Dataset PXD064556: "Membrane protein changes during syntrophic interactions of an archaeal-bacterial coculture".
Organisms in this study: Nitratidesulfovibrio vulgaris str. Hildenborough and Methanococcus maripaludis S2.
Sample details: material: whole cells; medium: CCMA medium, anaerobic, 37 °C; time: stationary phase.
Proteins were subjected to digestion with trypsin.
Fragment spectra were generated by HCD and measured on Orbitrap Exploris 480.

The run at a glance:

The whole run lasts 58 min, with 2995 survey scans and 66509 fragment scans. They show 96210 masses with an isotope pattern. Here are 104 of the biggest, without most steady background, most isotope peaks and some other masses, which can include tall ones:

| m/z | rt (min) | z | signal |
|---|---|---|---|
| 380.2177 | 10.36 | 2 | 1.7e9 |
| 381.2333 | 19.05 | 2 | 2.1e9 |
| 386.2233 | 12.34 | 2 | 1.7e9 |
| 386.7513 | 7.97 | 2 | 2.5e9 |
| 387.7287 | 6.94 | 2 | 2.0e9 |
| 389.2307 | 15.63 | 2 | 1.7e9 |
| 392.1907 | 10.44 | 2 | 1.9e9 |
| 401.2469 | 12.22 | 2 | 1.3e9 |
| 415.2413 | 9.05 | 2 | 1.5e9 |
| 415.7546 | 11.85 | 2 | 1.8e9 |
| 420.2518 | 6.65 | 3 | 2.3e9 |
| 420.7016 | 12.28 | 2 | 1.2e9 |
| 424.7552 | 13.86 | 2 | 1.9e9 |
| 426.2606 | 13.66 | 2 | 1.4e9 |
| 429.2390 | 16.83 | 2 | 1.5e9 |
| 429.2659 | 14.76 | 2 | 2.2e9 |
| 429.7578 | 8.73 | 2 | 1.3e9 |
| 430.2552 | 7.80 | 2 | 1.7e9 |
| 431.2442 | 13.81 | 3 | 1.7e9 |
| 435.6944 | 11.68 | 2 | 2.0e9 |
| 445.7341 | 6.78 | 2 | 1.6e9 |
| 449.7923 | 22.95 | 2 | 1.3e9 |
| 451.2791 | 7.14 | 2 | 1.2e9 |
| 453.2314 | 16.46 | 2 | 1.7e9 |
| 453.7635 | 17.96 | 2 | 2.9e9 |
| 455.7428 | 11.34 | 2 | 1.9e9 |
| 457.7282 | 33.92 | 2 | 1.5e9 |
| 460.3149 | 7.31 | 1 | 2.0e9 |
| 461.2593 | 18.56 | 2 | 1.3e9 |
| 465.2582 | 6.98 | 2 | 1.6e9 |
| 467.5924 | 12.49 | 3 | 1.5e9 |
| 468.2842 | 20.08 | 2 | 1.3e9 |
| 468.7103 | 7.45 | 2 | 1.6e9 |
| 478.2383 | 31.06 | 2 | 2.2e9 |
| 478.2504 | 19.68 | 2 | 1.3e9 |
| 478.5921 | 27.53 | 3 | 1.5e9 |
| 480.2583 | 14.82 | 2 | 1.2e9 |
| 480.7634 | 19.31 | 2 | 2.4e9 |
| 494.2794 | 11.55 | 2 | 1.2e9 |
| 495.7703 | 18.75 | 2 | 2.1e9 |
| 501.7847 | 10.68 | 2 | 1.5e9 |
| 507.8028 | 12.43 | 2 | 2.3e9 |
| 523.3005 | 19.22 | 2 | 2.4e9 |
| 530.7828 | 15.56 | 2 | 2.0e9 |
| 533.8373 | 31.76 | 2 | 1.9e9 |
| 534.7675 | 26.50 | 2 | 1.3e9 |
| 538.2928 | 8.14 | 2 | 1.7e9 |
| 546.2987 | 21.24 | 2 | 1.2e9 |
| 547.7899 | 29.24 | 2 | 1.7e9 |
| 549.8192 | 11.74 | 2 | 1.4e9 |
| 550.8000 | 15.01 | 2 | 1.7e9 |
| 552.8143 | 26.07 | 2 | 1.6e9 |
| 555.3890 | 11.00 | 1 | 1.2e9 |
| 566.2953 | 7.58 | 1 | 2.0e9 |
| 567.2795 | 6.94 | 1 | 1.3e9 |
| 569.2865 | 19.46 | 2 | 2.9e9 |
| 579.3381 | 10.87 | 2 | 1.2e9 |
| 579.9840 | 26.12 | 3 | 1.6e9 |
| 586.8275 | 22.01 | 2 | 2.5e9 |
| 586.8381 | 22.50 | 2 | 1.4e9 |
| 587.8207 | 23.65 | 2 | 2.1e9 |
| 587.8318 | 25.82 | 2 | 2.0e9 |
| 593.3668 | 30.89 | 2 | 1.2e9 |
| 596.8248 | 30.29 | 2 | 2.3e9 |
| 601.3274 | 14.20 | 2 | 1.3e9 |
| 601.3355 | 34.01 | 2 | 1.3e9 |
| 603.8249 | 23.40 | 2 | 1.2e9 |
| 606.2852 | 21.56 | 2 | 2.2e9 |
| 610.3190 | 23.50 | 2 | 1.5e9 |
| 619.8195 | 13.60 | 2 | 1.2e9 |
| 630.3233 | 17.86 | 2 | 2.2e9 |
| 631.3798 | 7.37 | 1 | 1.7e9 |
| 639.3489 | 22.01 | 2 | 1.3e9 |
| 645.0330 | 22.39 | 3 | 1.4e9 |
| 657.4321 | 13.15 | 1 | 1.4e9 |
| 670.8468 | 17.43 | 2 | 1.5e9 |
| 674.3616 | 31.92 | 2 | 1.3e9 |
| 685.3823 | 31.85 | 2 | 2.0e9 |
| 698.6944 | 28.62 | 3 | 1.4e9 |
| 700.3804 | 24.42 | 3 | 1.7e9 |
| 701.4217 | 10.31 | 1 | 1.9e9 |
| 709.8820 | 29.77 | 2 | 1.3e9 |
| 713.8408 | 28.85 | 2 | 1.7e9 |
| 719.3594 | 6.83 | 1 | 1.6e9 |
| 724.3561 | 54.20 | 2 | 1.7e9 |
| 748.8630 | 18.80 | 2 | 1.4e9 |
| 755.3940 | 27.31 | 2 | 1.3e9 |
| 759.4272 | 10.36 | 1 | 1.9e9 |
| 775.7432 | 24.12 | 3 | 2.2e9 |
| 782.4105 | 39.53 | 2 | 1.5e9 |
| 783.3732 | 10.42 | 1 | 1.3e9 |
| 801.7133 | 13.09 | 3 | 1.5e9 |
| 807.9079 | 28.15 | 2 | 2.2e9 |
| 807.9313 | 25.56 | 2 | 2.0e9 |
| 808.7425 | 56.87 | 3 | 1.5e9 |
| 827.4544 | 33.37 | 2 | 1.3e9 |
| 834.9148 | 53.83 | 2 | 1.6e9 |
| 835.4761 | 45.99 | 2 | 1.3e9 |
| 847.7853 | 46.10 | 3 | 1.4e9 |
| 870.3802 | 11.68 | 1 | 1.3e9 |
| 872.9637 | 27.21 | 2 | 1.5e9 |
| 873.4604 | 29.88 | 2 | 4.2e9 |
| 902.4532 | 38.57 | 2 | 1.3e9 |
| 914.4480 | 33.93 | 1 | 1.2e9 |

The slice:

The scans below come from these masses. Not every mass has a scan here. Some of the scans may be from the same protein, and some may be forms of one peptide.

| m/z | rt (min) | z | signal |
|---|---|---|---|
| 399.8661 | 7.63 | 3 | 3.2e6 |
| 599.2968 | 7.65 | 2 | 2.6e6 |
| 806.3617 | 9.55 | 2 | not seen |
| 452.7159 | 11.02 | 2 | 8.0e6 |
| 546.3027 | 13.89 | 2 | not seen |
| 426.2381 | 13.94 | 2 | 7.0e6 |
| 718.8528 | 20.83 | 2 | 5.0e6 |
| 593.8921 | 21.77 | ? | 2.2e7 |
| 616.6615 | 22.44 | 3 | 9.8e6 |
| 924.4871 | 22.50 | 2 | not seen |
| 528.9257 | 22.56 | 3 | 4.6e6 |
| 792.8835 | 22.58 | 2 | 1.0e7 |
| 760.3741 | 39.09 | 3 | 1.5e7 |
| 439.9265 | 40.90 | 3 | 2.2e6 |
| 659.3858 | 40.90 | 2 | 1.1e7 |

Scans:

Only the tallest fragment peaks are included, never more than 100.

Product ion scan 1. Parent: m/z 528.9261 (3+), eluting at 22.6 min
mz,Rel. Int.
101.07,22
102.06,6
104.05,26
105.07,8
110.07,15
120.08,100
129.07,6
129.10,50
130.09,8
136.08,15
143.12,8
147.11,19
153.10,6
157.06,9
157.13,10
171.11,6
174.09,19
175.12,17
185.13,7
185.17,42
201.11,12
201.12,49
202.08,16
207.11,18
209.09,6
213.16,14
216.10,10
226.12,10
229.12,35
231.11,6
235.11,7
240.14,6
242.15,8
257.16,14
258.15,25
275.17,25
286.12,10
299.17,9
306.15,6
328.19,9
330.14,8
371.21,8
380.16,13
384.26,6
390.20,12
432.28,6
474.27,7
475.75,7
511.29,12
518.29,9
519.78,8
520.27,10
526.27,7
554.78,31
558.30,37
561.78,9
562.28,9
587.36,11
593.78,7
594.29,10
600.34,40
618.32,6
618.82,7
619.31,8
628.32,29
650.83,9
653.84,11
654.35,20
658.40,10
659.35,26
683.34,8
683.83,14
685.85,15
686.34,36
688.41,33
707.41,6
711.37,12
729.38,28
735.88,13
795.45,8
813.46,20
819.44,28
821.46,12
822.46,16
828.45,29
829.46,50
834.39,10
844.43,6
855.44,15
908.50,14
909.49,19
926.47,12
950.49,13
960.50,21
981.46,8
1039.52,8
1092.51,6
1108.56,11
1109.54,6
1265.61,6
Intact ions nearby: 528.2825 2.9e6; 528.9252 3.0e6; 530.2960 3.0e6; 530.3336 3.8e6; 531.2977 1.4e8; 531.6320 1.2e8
Shortlist: {"NSQFGTMMGLKDQK": "99%"}
Peak assignments: 147.11 [y1 +K], 275.17 [y2 +Q], 390.20 [y3 +D], 518.29 [y4 +K], 688.41 [y6 +GL], 819.44 [y7 +M], 950.49 [y8 +M], 475.75 [y8 2+], 526.27 [y9 2+ +T], 1108.56 [y10 +G], 554.78 [y10 2+], 628.32 [y11 2+ +F], 202.08 [b2 +NS], 330.14 [b3 +Q], 129.10 [y1-H2O], 130.09 [y1-NH3], 257.16 [y2-H2O], 258.15 [y2-NH3], 619.31 [y11-H2O 2+], 683.34 [y12-H2O 2+], 683.83 [y12-NH3 2+], 174.09 [a2], 306.15 [int FGT], 101.07 [imm Q], 104.05 [imm M], 120.08 [imm F]

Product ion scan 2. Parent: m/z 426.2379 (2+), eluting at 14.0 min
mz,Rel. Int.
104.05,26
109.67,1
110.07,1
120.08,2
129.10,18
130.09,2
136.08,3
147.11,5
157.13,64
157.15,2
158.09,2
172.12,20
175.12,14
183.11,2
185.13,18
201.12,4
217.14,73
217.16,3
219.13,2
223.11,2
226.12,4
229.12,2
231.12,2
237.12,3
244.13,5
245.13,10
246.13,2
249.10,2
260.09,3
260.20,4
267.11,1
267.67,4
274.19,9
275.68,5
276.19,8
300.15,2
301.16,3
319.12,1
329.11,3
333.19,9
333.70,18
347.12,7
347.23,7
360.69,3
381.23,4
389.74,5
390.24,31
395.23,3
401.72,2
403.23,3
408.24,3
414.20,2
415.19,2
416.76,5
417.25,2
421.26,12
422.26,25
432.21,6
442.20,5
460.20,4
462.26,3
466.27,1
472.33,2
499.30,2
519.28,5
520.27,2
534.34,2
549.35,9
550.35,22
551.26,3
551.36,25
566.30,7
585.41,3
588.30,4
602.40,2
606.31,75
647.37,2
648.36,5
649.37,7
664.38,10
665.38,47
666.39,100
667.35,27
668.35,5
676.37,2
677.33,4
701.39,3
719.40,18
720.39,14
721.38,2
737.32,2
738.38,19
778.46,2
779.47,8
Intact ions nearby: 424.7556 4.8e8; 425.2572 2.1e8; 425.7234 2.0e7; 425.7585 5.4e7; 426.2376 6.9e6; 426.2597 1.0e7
Shortlist: {"IATYEVR": "99%"}
Peak assignments: 175.12 [y1 +R], 274.19 [y2 +V], 403.23 [y3 +E], 566.30 [y4 +Y], 667.35 [y5 +T], 738.38 [y6 +A], 185.13 [b2 +IA], 158.09 [y1-NH3], 360.69 [y6-H2O 2+], 157.13 [a2], 136.08 [imm Y]

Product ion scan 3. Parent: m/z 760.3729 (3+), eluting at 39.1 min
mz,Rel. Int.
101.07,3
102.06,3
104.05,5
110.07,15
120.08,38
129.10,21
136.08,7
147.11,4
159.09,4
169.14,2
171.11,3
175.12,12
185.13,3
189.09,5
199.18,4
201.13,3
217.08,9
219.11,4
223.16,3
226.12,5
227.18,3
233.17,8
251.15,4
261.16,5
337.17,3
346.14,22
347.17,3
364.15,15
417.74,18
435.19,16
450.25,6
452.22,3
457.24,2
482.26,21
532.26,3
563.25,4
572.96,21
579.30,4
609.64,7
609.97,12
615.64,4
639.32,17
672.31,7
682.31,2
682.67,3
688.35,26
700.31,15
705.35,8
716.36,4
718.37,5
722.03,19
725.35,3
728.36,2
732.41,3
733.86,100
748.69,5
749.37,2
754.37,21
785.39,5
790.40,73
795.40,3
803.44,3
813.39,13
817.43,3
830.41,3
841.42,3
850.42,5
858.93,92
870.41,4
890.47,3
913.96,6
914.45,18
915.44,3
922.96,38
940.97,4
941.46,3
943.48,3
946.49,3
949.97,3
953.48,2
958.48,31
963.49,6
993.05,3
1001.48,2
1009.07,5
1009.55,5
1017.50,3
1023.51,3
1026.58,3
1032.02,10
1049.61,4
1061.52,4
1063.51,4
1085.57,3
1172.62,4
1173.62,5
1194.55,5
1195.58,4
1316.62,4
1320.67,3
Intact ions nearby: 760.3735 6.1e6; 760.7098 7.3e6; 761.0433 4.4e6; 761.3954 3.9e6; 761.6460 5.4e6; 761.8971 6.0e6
Shortlist: {"DTFAQHLGMSLDEVREGFAR": "99%"}
Peak assignments: 175.12 [y1 +R], 450.25 [y4 +GFA], 579.30 [y5 +E], 417.74 [y7 2+ +VR], 482.26 [y8 2+ +E], 705.35 [y12 2+], 733.86 [y13 2+ +G], 790.40 [y14 2+ +L], 858.93 [y15 2+ +H], 922.96 [y16 2+ +Q], 958.48 [y17 2+ +A], 639.32 [y17 3+], 1032.02 [y18 2+ +F], 688.35 [y18 3+], 722.03 [y19 3+ +T], 217.08 [b2 +DT], 364.15 [b3 +F], 435.19 [b4 +A], 563.25 [b5 +Q], 700.31 [b6 +H], 813.39 [b7 +L], 870.41 [b8 +G], 915.44 [b16 2+], 718.37 [y6-NH3], 817.43 [y7-NH3], 725.35 [y13-NH3 2+], 850.42 [y15-NH3 2+], 913.96 [y16-H2O 2+], 914.45 [y16-NH3 2+], 949.97 [y17-NH3 2+], 1023.51 [y18-NH3 2+], 346.14 [b3-H2O], 189.09 [a2], 672.31 [a6], 785.39 [a7], 754.37 [p-H2O 3+], 171.11 [int LG], 201.13 [int SL], 219.11 [int FA], 223.16 [int HL-CO], 251.15 [int HL], 337.17 [int AQH], 347.17 [int FAQ], 101.07 [imm Q], 102.06 [imm E], 104.05 [imm M], 110.07 [imm H], 120.08 [imm F]

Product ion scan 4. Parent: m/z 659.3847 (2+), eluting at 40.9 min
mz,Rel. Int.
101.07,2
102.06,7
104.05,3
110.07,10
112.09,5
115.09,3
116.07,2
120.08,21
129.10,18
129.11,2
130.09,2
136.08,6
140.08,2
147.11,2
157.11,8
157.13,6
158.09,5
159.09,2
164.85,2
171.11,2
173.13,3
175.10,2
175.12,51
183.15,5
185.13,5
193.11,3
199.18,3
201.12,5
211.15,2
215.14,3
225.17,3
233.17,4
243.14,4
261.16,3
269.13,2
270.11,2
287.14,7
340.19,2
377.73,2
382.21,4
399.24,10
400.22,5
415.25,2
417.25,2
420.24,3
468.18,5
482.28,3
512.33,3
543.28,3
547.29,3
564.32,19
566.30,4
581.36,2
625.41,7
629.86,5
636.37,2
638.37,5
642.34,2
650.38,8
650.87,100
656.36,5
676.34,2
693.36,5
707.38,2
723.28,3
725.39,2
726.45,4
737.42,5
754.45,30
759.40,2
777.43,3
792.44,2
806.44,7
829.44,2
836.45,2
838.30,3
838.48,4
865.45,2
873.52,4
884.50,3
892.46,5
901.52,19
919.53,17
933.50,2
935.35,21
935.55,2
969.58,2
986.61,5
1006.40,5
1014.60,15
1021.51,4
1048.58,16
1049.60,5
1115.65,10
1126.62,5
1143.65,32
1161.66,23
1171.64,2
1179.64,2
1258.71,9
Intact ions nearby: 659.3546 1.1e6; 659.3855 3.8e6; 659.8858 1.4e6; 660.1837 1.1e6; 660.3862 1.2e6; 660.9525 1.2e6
Shortlist: {"RLEILEFLER": "99%"}
Peak assignments: 175.12 [y1 +R], 417.25 [y3 +LE], 564.32 [y4 +F], 693.36 [y5 +E], 806.44 [y6 +L], 919.53 [y7 +I], 1048.58 [y8 +E], 1161.66 [y9 +L], 399.24 [b3 +RLE], 512.33 [b4 +I], 625.41 [b5 +L], 754.45 [b6 +E], 377.73 [b6 2+], 901.52 [b7 +F], 1014.60 [b8 +L], 1143.65 [b9 +E], 157.11 [y1-H2O], 158.09 [y1-NH3], 287.14 [y2-NH3], 400.22 [y3-NH3], 547.29 [y4-NH3], 676.34 [y5-NH3], 382.21 [b3-NH3], 737.42 [b6-NH3], 884.50 [b7-NH3], 1126.62 [b9-NH3], 129.11 [a1], 726.45 [a6], 986.61 [a8], 1115.65 [a9], 650.38 [p-H2O 2+], 650.87 [p-NH3 2+], 215.14 [int LE-CO], 233.17 [int FL-CO], 243.14 [int LE], 261.16 [int FL], 102.06 [imm E], 112.09 [imm R-NH3], 120.08 [imm F]

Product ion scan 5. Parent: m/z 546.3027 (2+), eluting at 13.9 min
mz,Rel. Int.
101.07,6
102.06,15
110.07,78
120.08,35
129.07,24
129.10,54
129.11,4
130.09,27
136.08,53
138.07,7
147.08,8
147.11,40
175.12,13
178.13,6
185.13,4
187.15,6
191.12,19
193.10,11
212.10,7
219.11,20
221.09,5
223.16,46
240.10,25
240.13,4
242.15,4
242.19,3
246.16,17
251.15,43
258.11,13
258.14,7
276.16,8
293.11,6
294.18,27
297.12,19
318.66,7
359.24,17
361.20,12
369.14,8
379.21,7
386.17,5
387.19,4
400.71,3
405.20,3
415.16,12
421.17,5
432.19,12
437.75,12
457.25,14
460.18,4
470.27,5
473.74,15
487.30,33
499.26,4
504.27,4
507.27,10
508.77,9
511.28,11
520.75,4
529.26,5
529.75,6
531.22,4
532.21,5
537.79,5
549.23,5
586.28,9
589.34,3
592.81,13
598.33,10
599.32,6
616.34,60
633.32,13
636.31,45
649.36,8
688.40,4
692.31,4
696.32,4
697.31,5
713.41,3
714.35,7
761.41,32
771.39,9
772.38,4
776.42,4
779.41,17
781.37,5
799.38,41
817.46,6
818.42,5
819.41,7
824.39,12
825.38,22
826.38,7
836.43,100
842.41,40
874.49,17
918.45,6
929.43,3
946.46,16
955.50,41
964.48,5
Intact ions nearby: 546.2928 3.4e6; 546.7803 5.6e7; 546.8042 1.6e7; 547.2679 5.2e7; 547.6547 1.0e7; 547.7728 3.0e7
Shortlist: not identified
Several fragments fit a peptide of similar m/z: HLQQEYFK/2 at m/z 546.78, with 147.11 [y1], 251.15 [b2], 294.18 [y2], 379.21 [b3], 507.27 [b4], 586.28 [y4], 636.31 [b5], 714.35 [y5], 842.41 [y6]

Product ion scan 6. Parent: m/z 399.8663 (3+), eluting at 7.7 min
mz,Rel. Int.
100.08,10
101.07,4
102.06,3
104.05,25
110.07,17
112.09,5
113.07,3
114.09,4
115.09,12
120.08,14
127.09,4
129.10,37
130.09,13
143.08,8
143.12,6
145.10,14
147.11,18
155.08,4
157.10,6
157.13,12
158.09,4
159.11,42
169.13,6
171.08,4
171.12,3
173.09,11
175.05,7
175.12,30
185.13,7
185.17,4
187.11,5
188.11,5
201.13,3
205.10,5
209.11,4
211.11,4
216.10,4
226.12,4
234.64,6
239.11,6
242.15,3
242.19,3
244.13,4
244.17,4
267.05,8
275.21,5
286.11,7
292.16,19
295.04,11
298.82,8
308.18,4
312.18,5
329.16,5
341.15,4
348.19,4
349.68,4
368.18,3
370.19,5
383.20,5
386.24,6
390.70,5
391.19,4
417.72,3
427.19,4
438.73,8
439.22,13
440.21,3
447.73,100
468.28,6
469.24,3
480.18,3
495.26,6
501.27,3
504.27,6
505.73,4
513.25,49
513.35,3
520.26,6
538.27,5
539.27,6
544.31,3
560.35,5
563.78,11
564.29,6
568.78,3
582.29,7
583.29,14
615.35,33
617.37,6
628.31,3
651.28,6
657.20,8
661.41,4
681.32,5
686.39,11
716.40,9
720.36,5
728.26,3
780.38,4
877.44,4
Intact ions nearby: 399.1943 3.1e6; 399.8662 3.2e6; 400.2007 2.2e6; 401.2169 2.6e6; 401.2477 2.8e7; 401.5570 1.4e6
Shortlist: {"ATMPVDDRHR": "99%"}
Peak assignments: 175.12 [y1 +R], 312.18 [y2 +H], 468.28 [y3 +R], 234.64 [y3 2+], 292.16 [y4 2+ +D], 447.73 [y7 2+ +PVD], 298.82 [y7 3+], 513.25 [y8 2+ +M], 563.78 [y9 2+ +T], 173.09 [b2 +AT], 158.09 [y1-NH3], 780.38 [y6-NH3], 390.70 [y6-NH3 2+], 438.73 [y7-H2O 2+], 439.22 [y7-NH3 2+], 155.08 [b2-H2O], 145.10 [a2], 104.05 [imm M], 110.07 [imm H], 112.09 [imm R-NH3]
Likely also present: LAAASPAAK/2 at m/z 400.24, with 147.11 [y1], 185.13 [b2], 386.24 [y4], 544.31 [y6], 615.35 [y7], 686.39 [y8]

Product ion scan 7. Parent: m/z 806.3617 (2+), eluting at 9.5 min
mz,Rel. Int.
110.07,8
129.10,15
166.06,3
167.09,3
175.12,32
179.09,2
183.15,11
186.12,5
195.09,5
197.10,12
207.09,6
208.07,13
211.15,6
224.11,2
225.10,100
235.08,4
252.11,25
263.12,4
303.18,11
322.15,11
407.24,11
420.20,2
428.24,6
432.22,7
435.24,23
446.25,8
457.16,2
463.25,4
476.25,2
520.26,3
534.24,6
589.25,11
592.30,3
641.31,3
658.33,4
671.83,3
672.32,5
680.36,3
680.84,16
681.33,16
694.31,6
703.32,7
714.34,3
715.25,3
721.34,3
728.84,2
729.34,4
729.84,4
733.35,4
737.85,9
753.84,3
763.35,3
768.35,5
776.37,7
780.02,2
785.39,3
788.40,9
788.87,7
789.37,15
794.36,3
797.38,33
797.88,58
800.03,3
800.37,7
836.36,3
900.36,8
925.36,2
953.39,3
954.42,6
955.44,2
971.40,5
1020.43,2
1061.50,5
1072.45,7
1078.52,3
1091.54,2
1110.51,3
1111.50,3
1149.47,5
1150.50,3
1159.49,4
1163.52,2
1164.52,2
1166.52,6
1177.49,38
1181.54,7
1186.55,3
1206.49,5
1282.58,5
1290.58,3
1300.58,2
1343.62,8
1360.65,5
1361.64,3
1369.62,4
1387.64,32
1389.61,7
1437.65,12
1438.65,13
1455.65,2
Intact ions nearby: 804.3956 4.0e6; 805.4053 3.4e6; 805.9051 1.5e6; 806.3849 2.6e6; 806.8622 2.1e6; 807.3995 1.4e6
Shortlist: {"SHPIPEDDEEGKATS": "99%"}
Peak assignments: 463.25 [y5], 592.30 [y6 +E], 721.34 [y7 +E], 836.36 [y8 +D], 1177.49 [y11 +PED], 589.25 [y11 2+], 1290.58 [y12 +I], 1387.64 [y13 +P], 694.31 [y13 2+], 225.10 [b2 +SH], 322.15 [b3 +P], 435.24 [b4 +I], 776.37 [b7 +PED], 1020.43 [b9 +DE], 1149.47 [b10 +E], 1206.49 [b11 +G], 703.32 [b13 2+ +KA], 753.84 [b14 2+ +T], 1159.49 [y11-H2O], 1369.62 [y13-H2O], 207.09 [b2-H2O], 197.10 [a2], 407.24 [a4], 457.16 [int PEDD], 110.07 [imm H]
Likely also present: HNPANPHWPDRDR/2 at m/z 806.38, with 175.12 [y1], 252.11 [b2], 420.20 [b4], 446.25 [y3], 534.24 [b5], 658.33 [y5], 768.35 [b7], 1078.52 [y8], 1166.52 [b10], 1360.65 [y11], 1437.65 [b12]

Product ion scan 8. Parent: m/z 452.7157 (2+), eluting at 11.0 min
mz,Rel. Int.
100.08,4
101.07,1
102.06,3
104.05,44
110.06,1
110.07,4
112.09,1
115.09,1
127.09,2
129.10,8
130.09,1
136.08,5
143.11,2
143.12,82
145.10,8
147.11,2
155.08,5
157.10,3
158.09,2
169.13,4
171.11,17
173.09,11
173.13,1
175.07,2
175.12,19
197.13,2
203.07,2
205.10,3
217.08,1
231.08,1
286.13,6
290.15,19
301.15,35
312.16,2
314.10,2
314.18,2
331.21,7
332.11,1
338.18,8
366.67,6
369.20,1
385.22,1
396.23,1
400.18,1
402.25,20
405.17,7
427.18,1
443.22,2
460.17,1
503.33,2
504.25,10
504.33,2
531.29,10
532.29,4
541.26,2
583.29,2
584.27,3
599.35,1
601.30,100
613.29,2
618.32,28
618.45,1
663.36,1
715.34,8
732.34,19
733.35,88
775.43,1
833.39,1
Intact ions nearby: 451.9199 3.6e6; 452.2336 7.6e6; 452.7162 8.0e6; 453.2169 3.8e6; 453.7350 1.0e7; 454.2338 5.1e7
Compared with scan 6, this peptide measures about 293.16 Da lighter. Shared peaks include that scan's b2 and y1. Moved by the same mass, divided by the ion's charge: scan 6's y7 2+ to 301.15 (y5 2+ here), y8 2+ to 366.67 (y6 2+ here).
Shortlist: {"ATMPVDDR": "99%"}
Peak assignments: 175.12 [y1 +R], 290.15 [y2 +D], 405.17 [y3 +D], 504.25 [y4 +V], 601.30 [y5 +P], 301.15 [y5 2+], 732.34 [y6 +M], 366.67 [y6 2+], 833.39 [y7 +T], 173.09 [b2 +AT], 158.09 [y1-NH3], 583.29 [y5-H2O], 584.27 [y5-NH3], 155.08 [b2-H2O], 286.13 [b3-H2O], 145.10 [a2], 169.13 [int PV-CO], 197.13 [int PV], 312.16 [int PVD], 427.18 [int PVDD], 104.05 [imm M], 112.09 [imm R-NH3]

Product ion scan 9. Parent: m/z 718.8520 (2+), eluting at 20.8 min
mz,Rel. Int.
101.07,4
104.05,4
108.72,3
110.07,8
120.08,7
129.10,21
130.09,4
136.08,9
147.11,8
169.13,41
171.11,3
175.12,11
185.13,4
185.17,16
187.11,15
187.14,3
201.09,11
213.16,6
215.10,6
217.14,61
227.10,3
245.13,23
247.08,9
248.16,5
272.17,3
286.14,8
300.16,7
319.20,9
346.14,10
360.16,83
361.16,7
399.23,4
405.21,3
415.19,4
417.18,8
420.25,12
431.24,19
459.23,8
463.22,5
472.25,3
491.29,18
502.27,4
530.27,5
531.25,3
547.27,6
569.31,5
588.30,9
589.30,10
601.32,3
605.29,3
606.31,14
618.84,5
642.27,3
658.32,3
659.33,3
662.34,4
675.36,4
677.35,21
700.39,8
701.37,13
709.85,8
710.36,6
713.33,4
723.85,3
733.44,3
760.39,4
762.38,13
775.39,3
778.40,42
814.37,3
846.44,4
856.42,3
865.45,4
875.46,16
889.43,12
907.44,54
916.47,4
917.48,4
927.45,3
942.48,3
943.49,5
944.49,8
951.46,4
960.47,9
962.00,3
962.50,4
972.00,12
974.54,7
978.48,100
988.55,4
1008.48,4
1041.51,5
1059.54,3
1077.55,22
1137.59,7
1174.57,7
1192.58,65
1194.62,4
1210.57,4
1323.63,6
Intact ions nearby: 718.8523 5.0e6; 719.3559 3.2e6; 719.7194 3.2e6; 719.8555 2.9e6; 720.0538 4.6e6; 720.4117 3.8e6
Shortlist: {"LMDVAETADATATK": "99%"}
Peak assignments: 147.11 [y1 +K], 248.16 [y2 +T], 319.20 [y3 +A], 420.25 [y4 +T], 491.29 [y5 +A], 606.31 [y6 +D], 677.35 [y7 +A], 778.40 [y8 +T], 907.44 [y9 +E], 978.48 [y10 +A], 1077.55 [y11 +V], 1192.58 [y12 +D], 1323.63 [y13 +M], 245.13 [b2 +LM], 360.16 [b3 +D], 459.23 [b4 +V], 530.27 [b5 +A], 129.10 [y1-H2O], 130.09 [y1-NH3], 588.30 [y6-H2O], 760.39 [y8-H2O], 889.43 [y9-H2O], 960.47 [y10-H2O], 1059.54 [y11-H2O], 1174.57 [y12-H2O], 217.14 [a2], 502.27 [a5], 709.85 [p-H2O 2+], 171.11 [int VA], 187.11 [int DV-CO], 201.09 [int AE], 215.10 [int DV], 247.08 [int MD], 286.14 [int DVA], 300.16 [int VAE], 346.14 [int MDV], 415.19 [int DVAE], 417.18 [int MDVA], 104.05 [imm M]

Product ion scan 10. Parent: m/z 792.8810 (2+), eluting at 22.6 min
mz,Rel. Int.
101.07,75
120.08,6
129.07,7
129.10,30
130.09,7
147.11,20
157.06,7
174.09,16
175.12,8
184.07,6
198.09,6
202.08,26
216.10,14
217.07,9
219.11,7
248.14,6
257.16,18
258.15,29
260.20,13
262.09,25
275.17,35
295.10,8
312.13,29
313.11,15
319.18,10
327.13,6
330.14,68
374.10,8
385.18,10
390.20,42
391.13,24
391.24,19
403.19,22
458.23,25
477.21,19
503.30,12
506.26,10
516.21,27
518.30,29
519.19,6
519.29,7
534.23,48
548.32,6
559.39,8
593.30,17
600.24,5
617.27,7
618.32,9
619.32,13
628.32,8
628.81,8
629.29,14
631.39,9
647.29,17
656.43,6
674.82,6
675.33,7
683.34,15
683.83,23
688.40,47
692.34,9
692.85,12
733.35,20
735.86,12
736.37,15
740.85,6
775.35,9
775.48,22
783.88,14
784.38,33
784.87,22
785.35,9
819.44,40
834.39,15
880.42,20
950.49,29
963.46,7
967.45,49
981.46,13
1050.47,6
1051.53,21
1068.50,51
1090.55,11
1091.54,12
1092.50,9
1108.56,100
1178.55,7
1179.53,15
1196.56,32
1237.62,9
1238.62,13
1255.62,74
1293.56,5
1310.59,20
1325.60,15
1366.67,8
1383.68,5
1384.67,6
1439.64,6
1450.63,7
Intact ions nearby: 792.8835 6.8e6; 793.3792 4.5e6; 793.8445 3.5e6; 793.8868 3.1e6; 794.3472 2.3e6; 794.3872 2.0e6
The same neutral mass as scan 1, at another charge and at about the same time. The peaks in common include scan 1's y2, y3, y4, y6, y7, y8, y10 and y11 2+.
Shortlist: {"NSQFGTMMGLKDQK": "99%"}
Peak assignments: 147.11 [y1 +K], 275.17 [y2 +Q], 390.20 [y3 +D], 518.30 [y4 +K], 688.40 [y6 +GL], 819.44 [y7 +M], 950.49 [y8 +M], 1051.53 [y9 +T], 1108.56 [y10 +G], 1255.62 [y11 +F], 628.32 [y11 2+], 1383.68 [y12 +Q], 692.34 [y12 2+], 735.86 [y13 2+ +S], 202.08 [b2 +NS], 330.14 [b3 +Q], 477.21 [b4 +F], 1310.59 [b12], 129.10 [y1-H2O], 130.09 [y1-NH3], 257.16 [y2-H2O], 258.15 [y2-NH3], 1090.55 [y10-H2O], 1237.62 [y11-H2O], 619.32 [y11-H2O 2+], 1366.67 [y12-NH3], 683.34 [y12-H2O 2+], 683.83 [y12-NH3 2+], 184.07 [b2-H2O], 312.13 [b3-H2O], 313.11 [b3-NH3], 617.27 [b6-H2O], 1178.55 [b11-NH3], 1293.56 [b12-NH3], 647.29 [b12-NH3 2+], 174.09 [a2], 783.88 [p-H2O 2+], 784.38 [p-NH3 2+], 198.09 [int SQ-H2O], 216.10 [int SQ], 101.07 [imm Q], 120.08 [imm F], 692.85 [y12 2+ M+1], 736.37 [y13 2+ M+1], 1238.62 [y11-H2O M+1], 1384.67 [y12 M+1]
Likely also present: M(+15.99)NEQTSFDDIASGR/2 at m/z 793.84, with 175.12 [y1], 262.09 [b2], 319.18 [y3], 391.13 [b3], 519.19 [b4], 618.32 [y6], 733.35 [y7], 880.42 [y8], 967.45 [y9], 1068.50 [y10], 1196.56 [y11], 1325.60 [y12]

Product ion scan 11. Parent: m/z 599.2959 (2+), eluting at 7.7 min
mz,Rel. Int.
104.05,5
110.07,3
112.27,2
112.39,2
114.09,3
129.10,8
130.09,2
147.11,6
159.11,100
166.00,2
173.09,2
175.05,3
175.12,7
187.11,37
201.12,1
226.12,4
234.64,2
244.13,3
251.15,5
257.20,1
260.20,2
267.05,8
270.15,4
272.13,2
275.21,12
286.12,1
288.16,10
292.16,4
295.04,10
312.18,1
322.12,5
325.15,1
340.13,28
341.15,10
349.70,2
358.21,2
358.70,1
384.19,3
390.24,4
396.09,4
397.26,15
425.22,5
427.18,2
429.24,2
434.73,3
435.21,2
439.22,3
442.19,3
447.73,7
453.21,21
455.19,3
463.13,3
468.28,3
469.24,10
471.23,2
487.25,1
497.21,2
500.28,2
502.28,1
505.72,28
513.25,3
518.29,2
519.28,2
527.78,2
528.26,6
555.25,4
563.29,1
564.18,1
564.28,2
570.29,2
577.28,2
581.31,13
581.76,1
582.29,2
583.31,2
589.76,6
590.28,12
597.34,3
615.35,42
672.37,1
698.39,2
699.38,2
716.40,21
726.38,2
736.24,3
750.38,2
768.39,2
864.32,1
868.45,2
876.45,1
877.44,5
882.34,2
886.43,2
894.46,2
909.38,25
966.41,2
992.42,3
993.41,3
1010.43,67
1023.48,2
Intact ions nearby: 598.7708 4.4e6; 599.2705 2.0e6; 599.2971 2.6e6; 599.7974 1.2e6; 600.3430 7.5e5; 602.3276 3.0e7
The same neutral mass as scan 6, in a different charge state and at about the same time. The peaks in common include scan 6's b2, y1, y2, y3, y7 2+ and y8 2+.
Shortlist: {"ATMPVDDRHR": "90%"}
Peak assignments: 175.12 [y1 +R], 312.18 [y2 +H], 468.28 [y3 +R], 583.31 [y4 +D], 894.46 [y7 +PVD], 447.73 [y7 2+], 513.25 [y8 2+ +M], 173.09 [b2 +AT], 1023.48 [b9], 876.45 [y7-H2O], 877.44 [y7-NH3], 439.22 [y7-NH3 2+], 286.12 [b3-H2O], 104.05 [imm M], 110.07 [imm H]

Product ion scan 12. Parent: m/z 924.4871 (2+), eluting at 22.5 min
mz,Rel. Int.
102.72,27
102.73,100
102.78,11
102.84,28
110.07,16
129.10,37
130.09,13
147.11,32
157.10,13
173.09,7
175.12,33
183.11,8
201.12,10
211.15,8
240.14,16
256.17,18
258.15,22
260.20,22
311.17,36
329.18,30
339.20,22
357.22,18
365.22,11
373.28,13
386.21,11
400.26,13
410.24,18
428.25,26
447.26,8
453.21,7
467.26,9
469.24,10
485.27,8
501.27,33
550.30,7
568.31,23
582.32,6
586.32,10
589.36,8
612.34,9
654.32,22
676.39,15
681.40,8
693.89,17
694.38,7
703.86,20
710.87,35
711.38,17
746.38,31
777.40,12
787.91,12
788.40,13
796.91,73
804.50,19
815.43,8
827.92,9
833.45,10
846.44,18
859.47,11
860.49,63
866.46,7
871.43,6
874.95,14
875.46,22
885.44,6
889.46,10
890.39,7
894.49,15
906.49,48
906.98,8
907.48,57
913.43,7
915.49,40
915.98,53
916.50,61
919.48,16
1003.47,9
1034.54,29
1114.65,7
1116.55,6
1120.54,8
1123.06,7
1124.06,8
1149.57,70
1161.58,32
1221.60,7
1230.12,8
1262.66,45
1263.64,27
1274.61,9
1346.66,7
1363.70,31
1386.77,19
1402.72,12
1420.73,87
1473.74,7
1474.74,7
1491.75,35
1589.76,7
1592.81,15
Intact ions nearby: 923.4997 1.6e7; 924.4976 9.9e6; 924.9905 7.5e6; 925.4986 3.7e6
Shortlist: {"VGVTAGTIDDDKSSELLK": "99%"}
Peak assignments: 147.11 [y1 +K], 260.20 [y2 +L], 373.28 [y3 +L], 589.36 [y5 +SE], 676.39 [y6 +S], 1034.54 [y9 +DDK], 1149.57 [y10 +D], 1262.66 [y11 +I], 1363.70 [y12 +T], 1420.73 [y13 +G], 710.87 [y13 2+], 1491.75 [y14 +A], 746.38 [y14 2+], 1592.81 [y15 +T], 796.91 [y15 2+], 846.44 [y16 2+ +V], 874.95 [y17 2+ +G], 157.10 [b2 +VG], 256.17 [b3 +V], 357.22 [b4 +T], 428.25 [b5 +A], 485.27 [b6 +G], 1346.66 [b14], 130.09 [y1-NH3], 1402.72 [y13-H2O], 1473.74 [y14-H2O], 1474.74 [y14-NH3], 787.91 [y15-H2O 2+], 788.40 [y15-NH3 2+], 339.20 [b4-H2O], 410.24 [b5-H2O], 467.26 [b6-H2O], 568.31 [b7-H2O], 681.40 [b8-H2O], 129.10 [a2], 400.26 [a5], 915.49 [p-H2O 2+], 173.09 [int TA], 183.11 [int VT-H2O], 201.12 [int VT], 240.14 [int GVT-H2O], 258.15 [int GVT], 329.18 [int GVTA], 875.46 [y17 2+ M+1], 915.98 [p-H2O 2+ M+1]

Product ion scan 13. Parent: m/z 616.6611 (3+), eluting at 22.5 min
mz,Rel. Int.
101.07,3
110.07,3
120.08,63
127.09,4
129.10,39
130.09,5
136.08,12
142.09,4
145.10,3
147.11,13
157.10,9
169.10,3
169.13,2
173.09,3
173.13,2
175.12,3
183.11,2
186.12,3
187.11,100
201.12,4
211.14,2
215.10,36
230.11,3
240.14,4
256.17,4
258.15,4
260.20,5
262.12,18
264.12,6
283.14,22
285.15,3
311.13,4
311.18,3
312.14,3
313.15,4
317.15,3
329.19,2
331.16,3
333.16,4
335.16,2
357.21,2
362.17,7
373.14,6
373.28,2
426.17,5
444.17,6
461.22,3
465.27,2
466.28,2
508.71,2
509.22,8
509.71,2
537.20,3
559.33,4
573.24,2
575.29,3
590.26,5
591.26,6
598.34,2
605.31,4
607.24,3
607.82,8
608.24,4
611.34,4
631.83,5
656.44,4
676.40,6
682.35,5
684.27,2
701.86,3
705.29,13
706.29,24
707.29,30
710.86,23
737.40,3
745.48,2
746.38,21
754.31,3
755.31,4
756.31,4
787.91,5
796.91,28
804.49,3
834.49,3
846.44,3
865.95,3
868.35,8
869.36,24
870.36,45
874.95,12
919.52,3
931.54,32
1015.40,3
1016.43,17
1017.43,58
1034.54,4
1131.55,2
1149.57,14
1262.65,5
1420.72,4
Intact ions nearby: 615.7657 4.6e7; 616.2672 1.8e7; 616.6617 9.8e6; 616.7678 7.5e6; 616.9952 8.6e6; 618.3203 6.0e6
The same neutral mass as scan 12, in a different charge state and at about the same time. The peaks in common include that scan's y10, y11, y13, y13 2+, y14 2+, y15 2+, y16 2+ and y17 2+.
Shortlist: {"VGVTAGTIDDDKSSELLK": "99%"}
Peak assignments: 147.11 [y1 +K], 260.20 [y2 +L], 373.28 [y3 +L], 676.40 [y6 +SSE], 804.49 [y7 +K], 919.52 [y8 +D], 1034.54 [y9 +D], 1149.57 [y10 +D], 575.29 [y10 2+], 1262.65 [y11 +I], 631.83 [y11 2+], 682.35 [y12 2+ +T], 1420.72 [y13 +G], 710.86 [y13 2+], 746.38 [y14 2+ +A], 796.91 [y15 2+ +T], 846.44 [y16 2+ +V], 874.95 [y17 2+ +G], 157.10 [b2 +VG], 256.17 [b3 +V], 357.21 [b4 +T], 130.09 [y1-NH3], 1131.55 [y10-H2O], 701.86 [y13-H2O 2+], 787.91 [y15-H2O 2+], 865.95 [y17-H2O 2+], 129.10 [a2], 230.11 [int TAG], 240.14 [int GVT-H2O], 258.15 [int GVT], 313.15 [int DKS-H2O], 331.16 [int DKS]

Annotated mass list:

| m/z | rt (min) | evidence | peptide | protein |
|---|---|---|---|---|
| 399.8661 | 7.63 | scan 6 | ATMPVDDRHR | Phenylacetic acid degradation protein PaaI (Q72EH7) |
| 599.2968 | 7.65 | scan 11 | ATMPVDDRHR | Phenylacetic acid degradation protein PaaI (Q72EH7) |
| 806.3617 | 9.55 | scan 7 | SHPIPEDDEEGKATS | Phenylacetic acid degradation protein PaaI (Q72EH7) |
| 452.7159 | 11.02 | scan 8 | ATMPVDDR | Phenylacetic acid degradation protein PaaI (Q72EH7) |
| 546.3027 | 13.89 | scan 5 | not assigned | - |
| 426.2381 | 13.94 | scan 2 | IATYEVR | Phenylacetic acid degradation protein PaaI (Q72EH7) |
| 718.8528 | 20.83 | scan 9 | LMDVAETADATATK | Uncharacterized protein (Q72CN2) |
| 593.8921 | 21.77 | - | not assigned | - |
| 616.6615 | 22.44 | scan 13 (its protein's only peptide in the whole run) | VGVTAGTIDDDKSSELLK | yqiX (rests on one peptide) |
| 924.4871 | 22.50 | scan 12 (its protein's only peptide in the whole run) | VGVTAGTIDDDKSSELLK | yqiX (rests on one peptide) |
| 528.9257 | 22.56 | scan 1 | NSQFGTMMGLKDQK | Uncharacterized protein (Q72CN2) |
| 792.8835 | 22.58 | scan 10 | NSQFGTMMGLKDQK | Uncharacterized protein (Q72CN2) |
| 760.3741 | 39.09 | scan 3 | DTFAQHLGMSLDEVREGFAR | Phenylacetic acid degradation protein PaaI (Q72EH7) |
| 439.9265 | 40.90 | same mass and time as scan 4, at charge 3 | RLEILEFLER | Uncharacterized protein (Q72CN2) |
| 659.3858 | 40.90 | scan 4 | RLEILEFLER | Uncharacterized protein (Q72CN2) |

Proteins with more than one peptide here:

- Scans 1, 4, 9 and 10: 3 peptides of Uncharacterized protein (DVU_1251, Q72CN2, Nitratidesulfovibrio vulgaris). These scans cover residues 31-54 and 59-72 of its 72 residues.
- Scans 2, 3, 6, 7, 8 and 11: 5 peptides of Phenylacetic acid degradation protein PaaI (DVU_0601, Q72EH7, Nitratidesulfovibrio vulgaris). These scans cover residues 14-43, 104-110 and 130-144 of its 144 residues.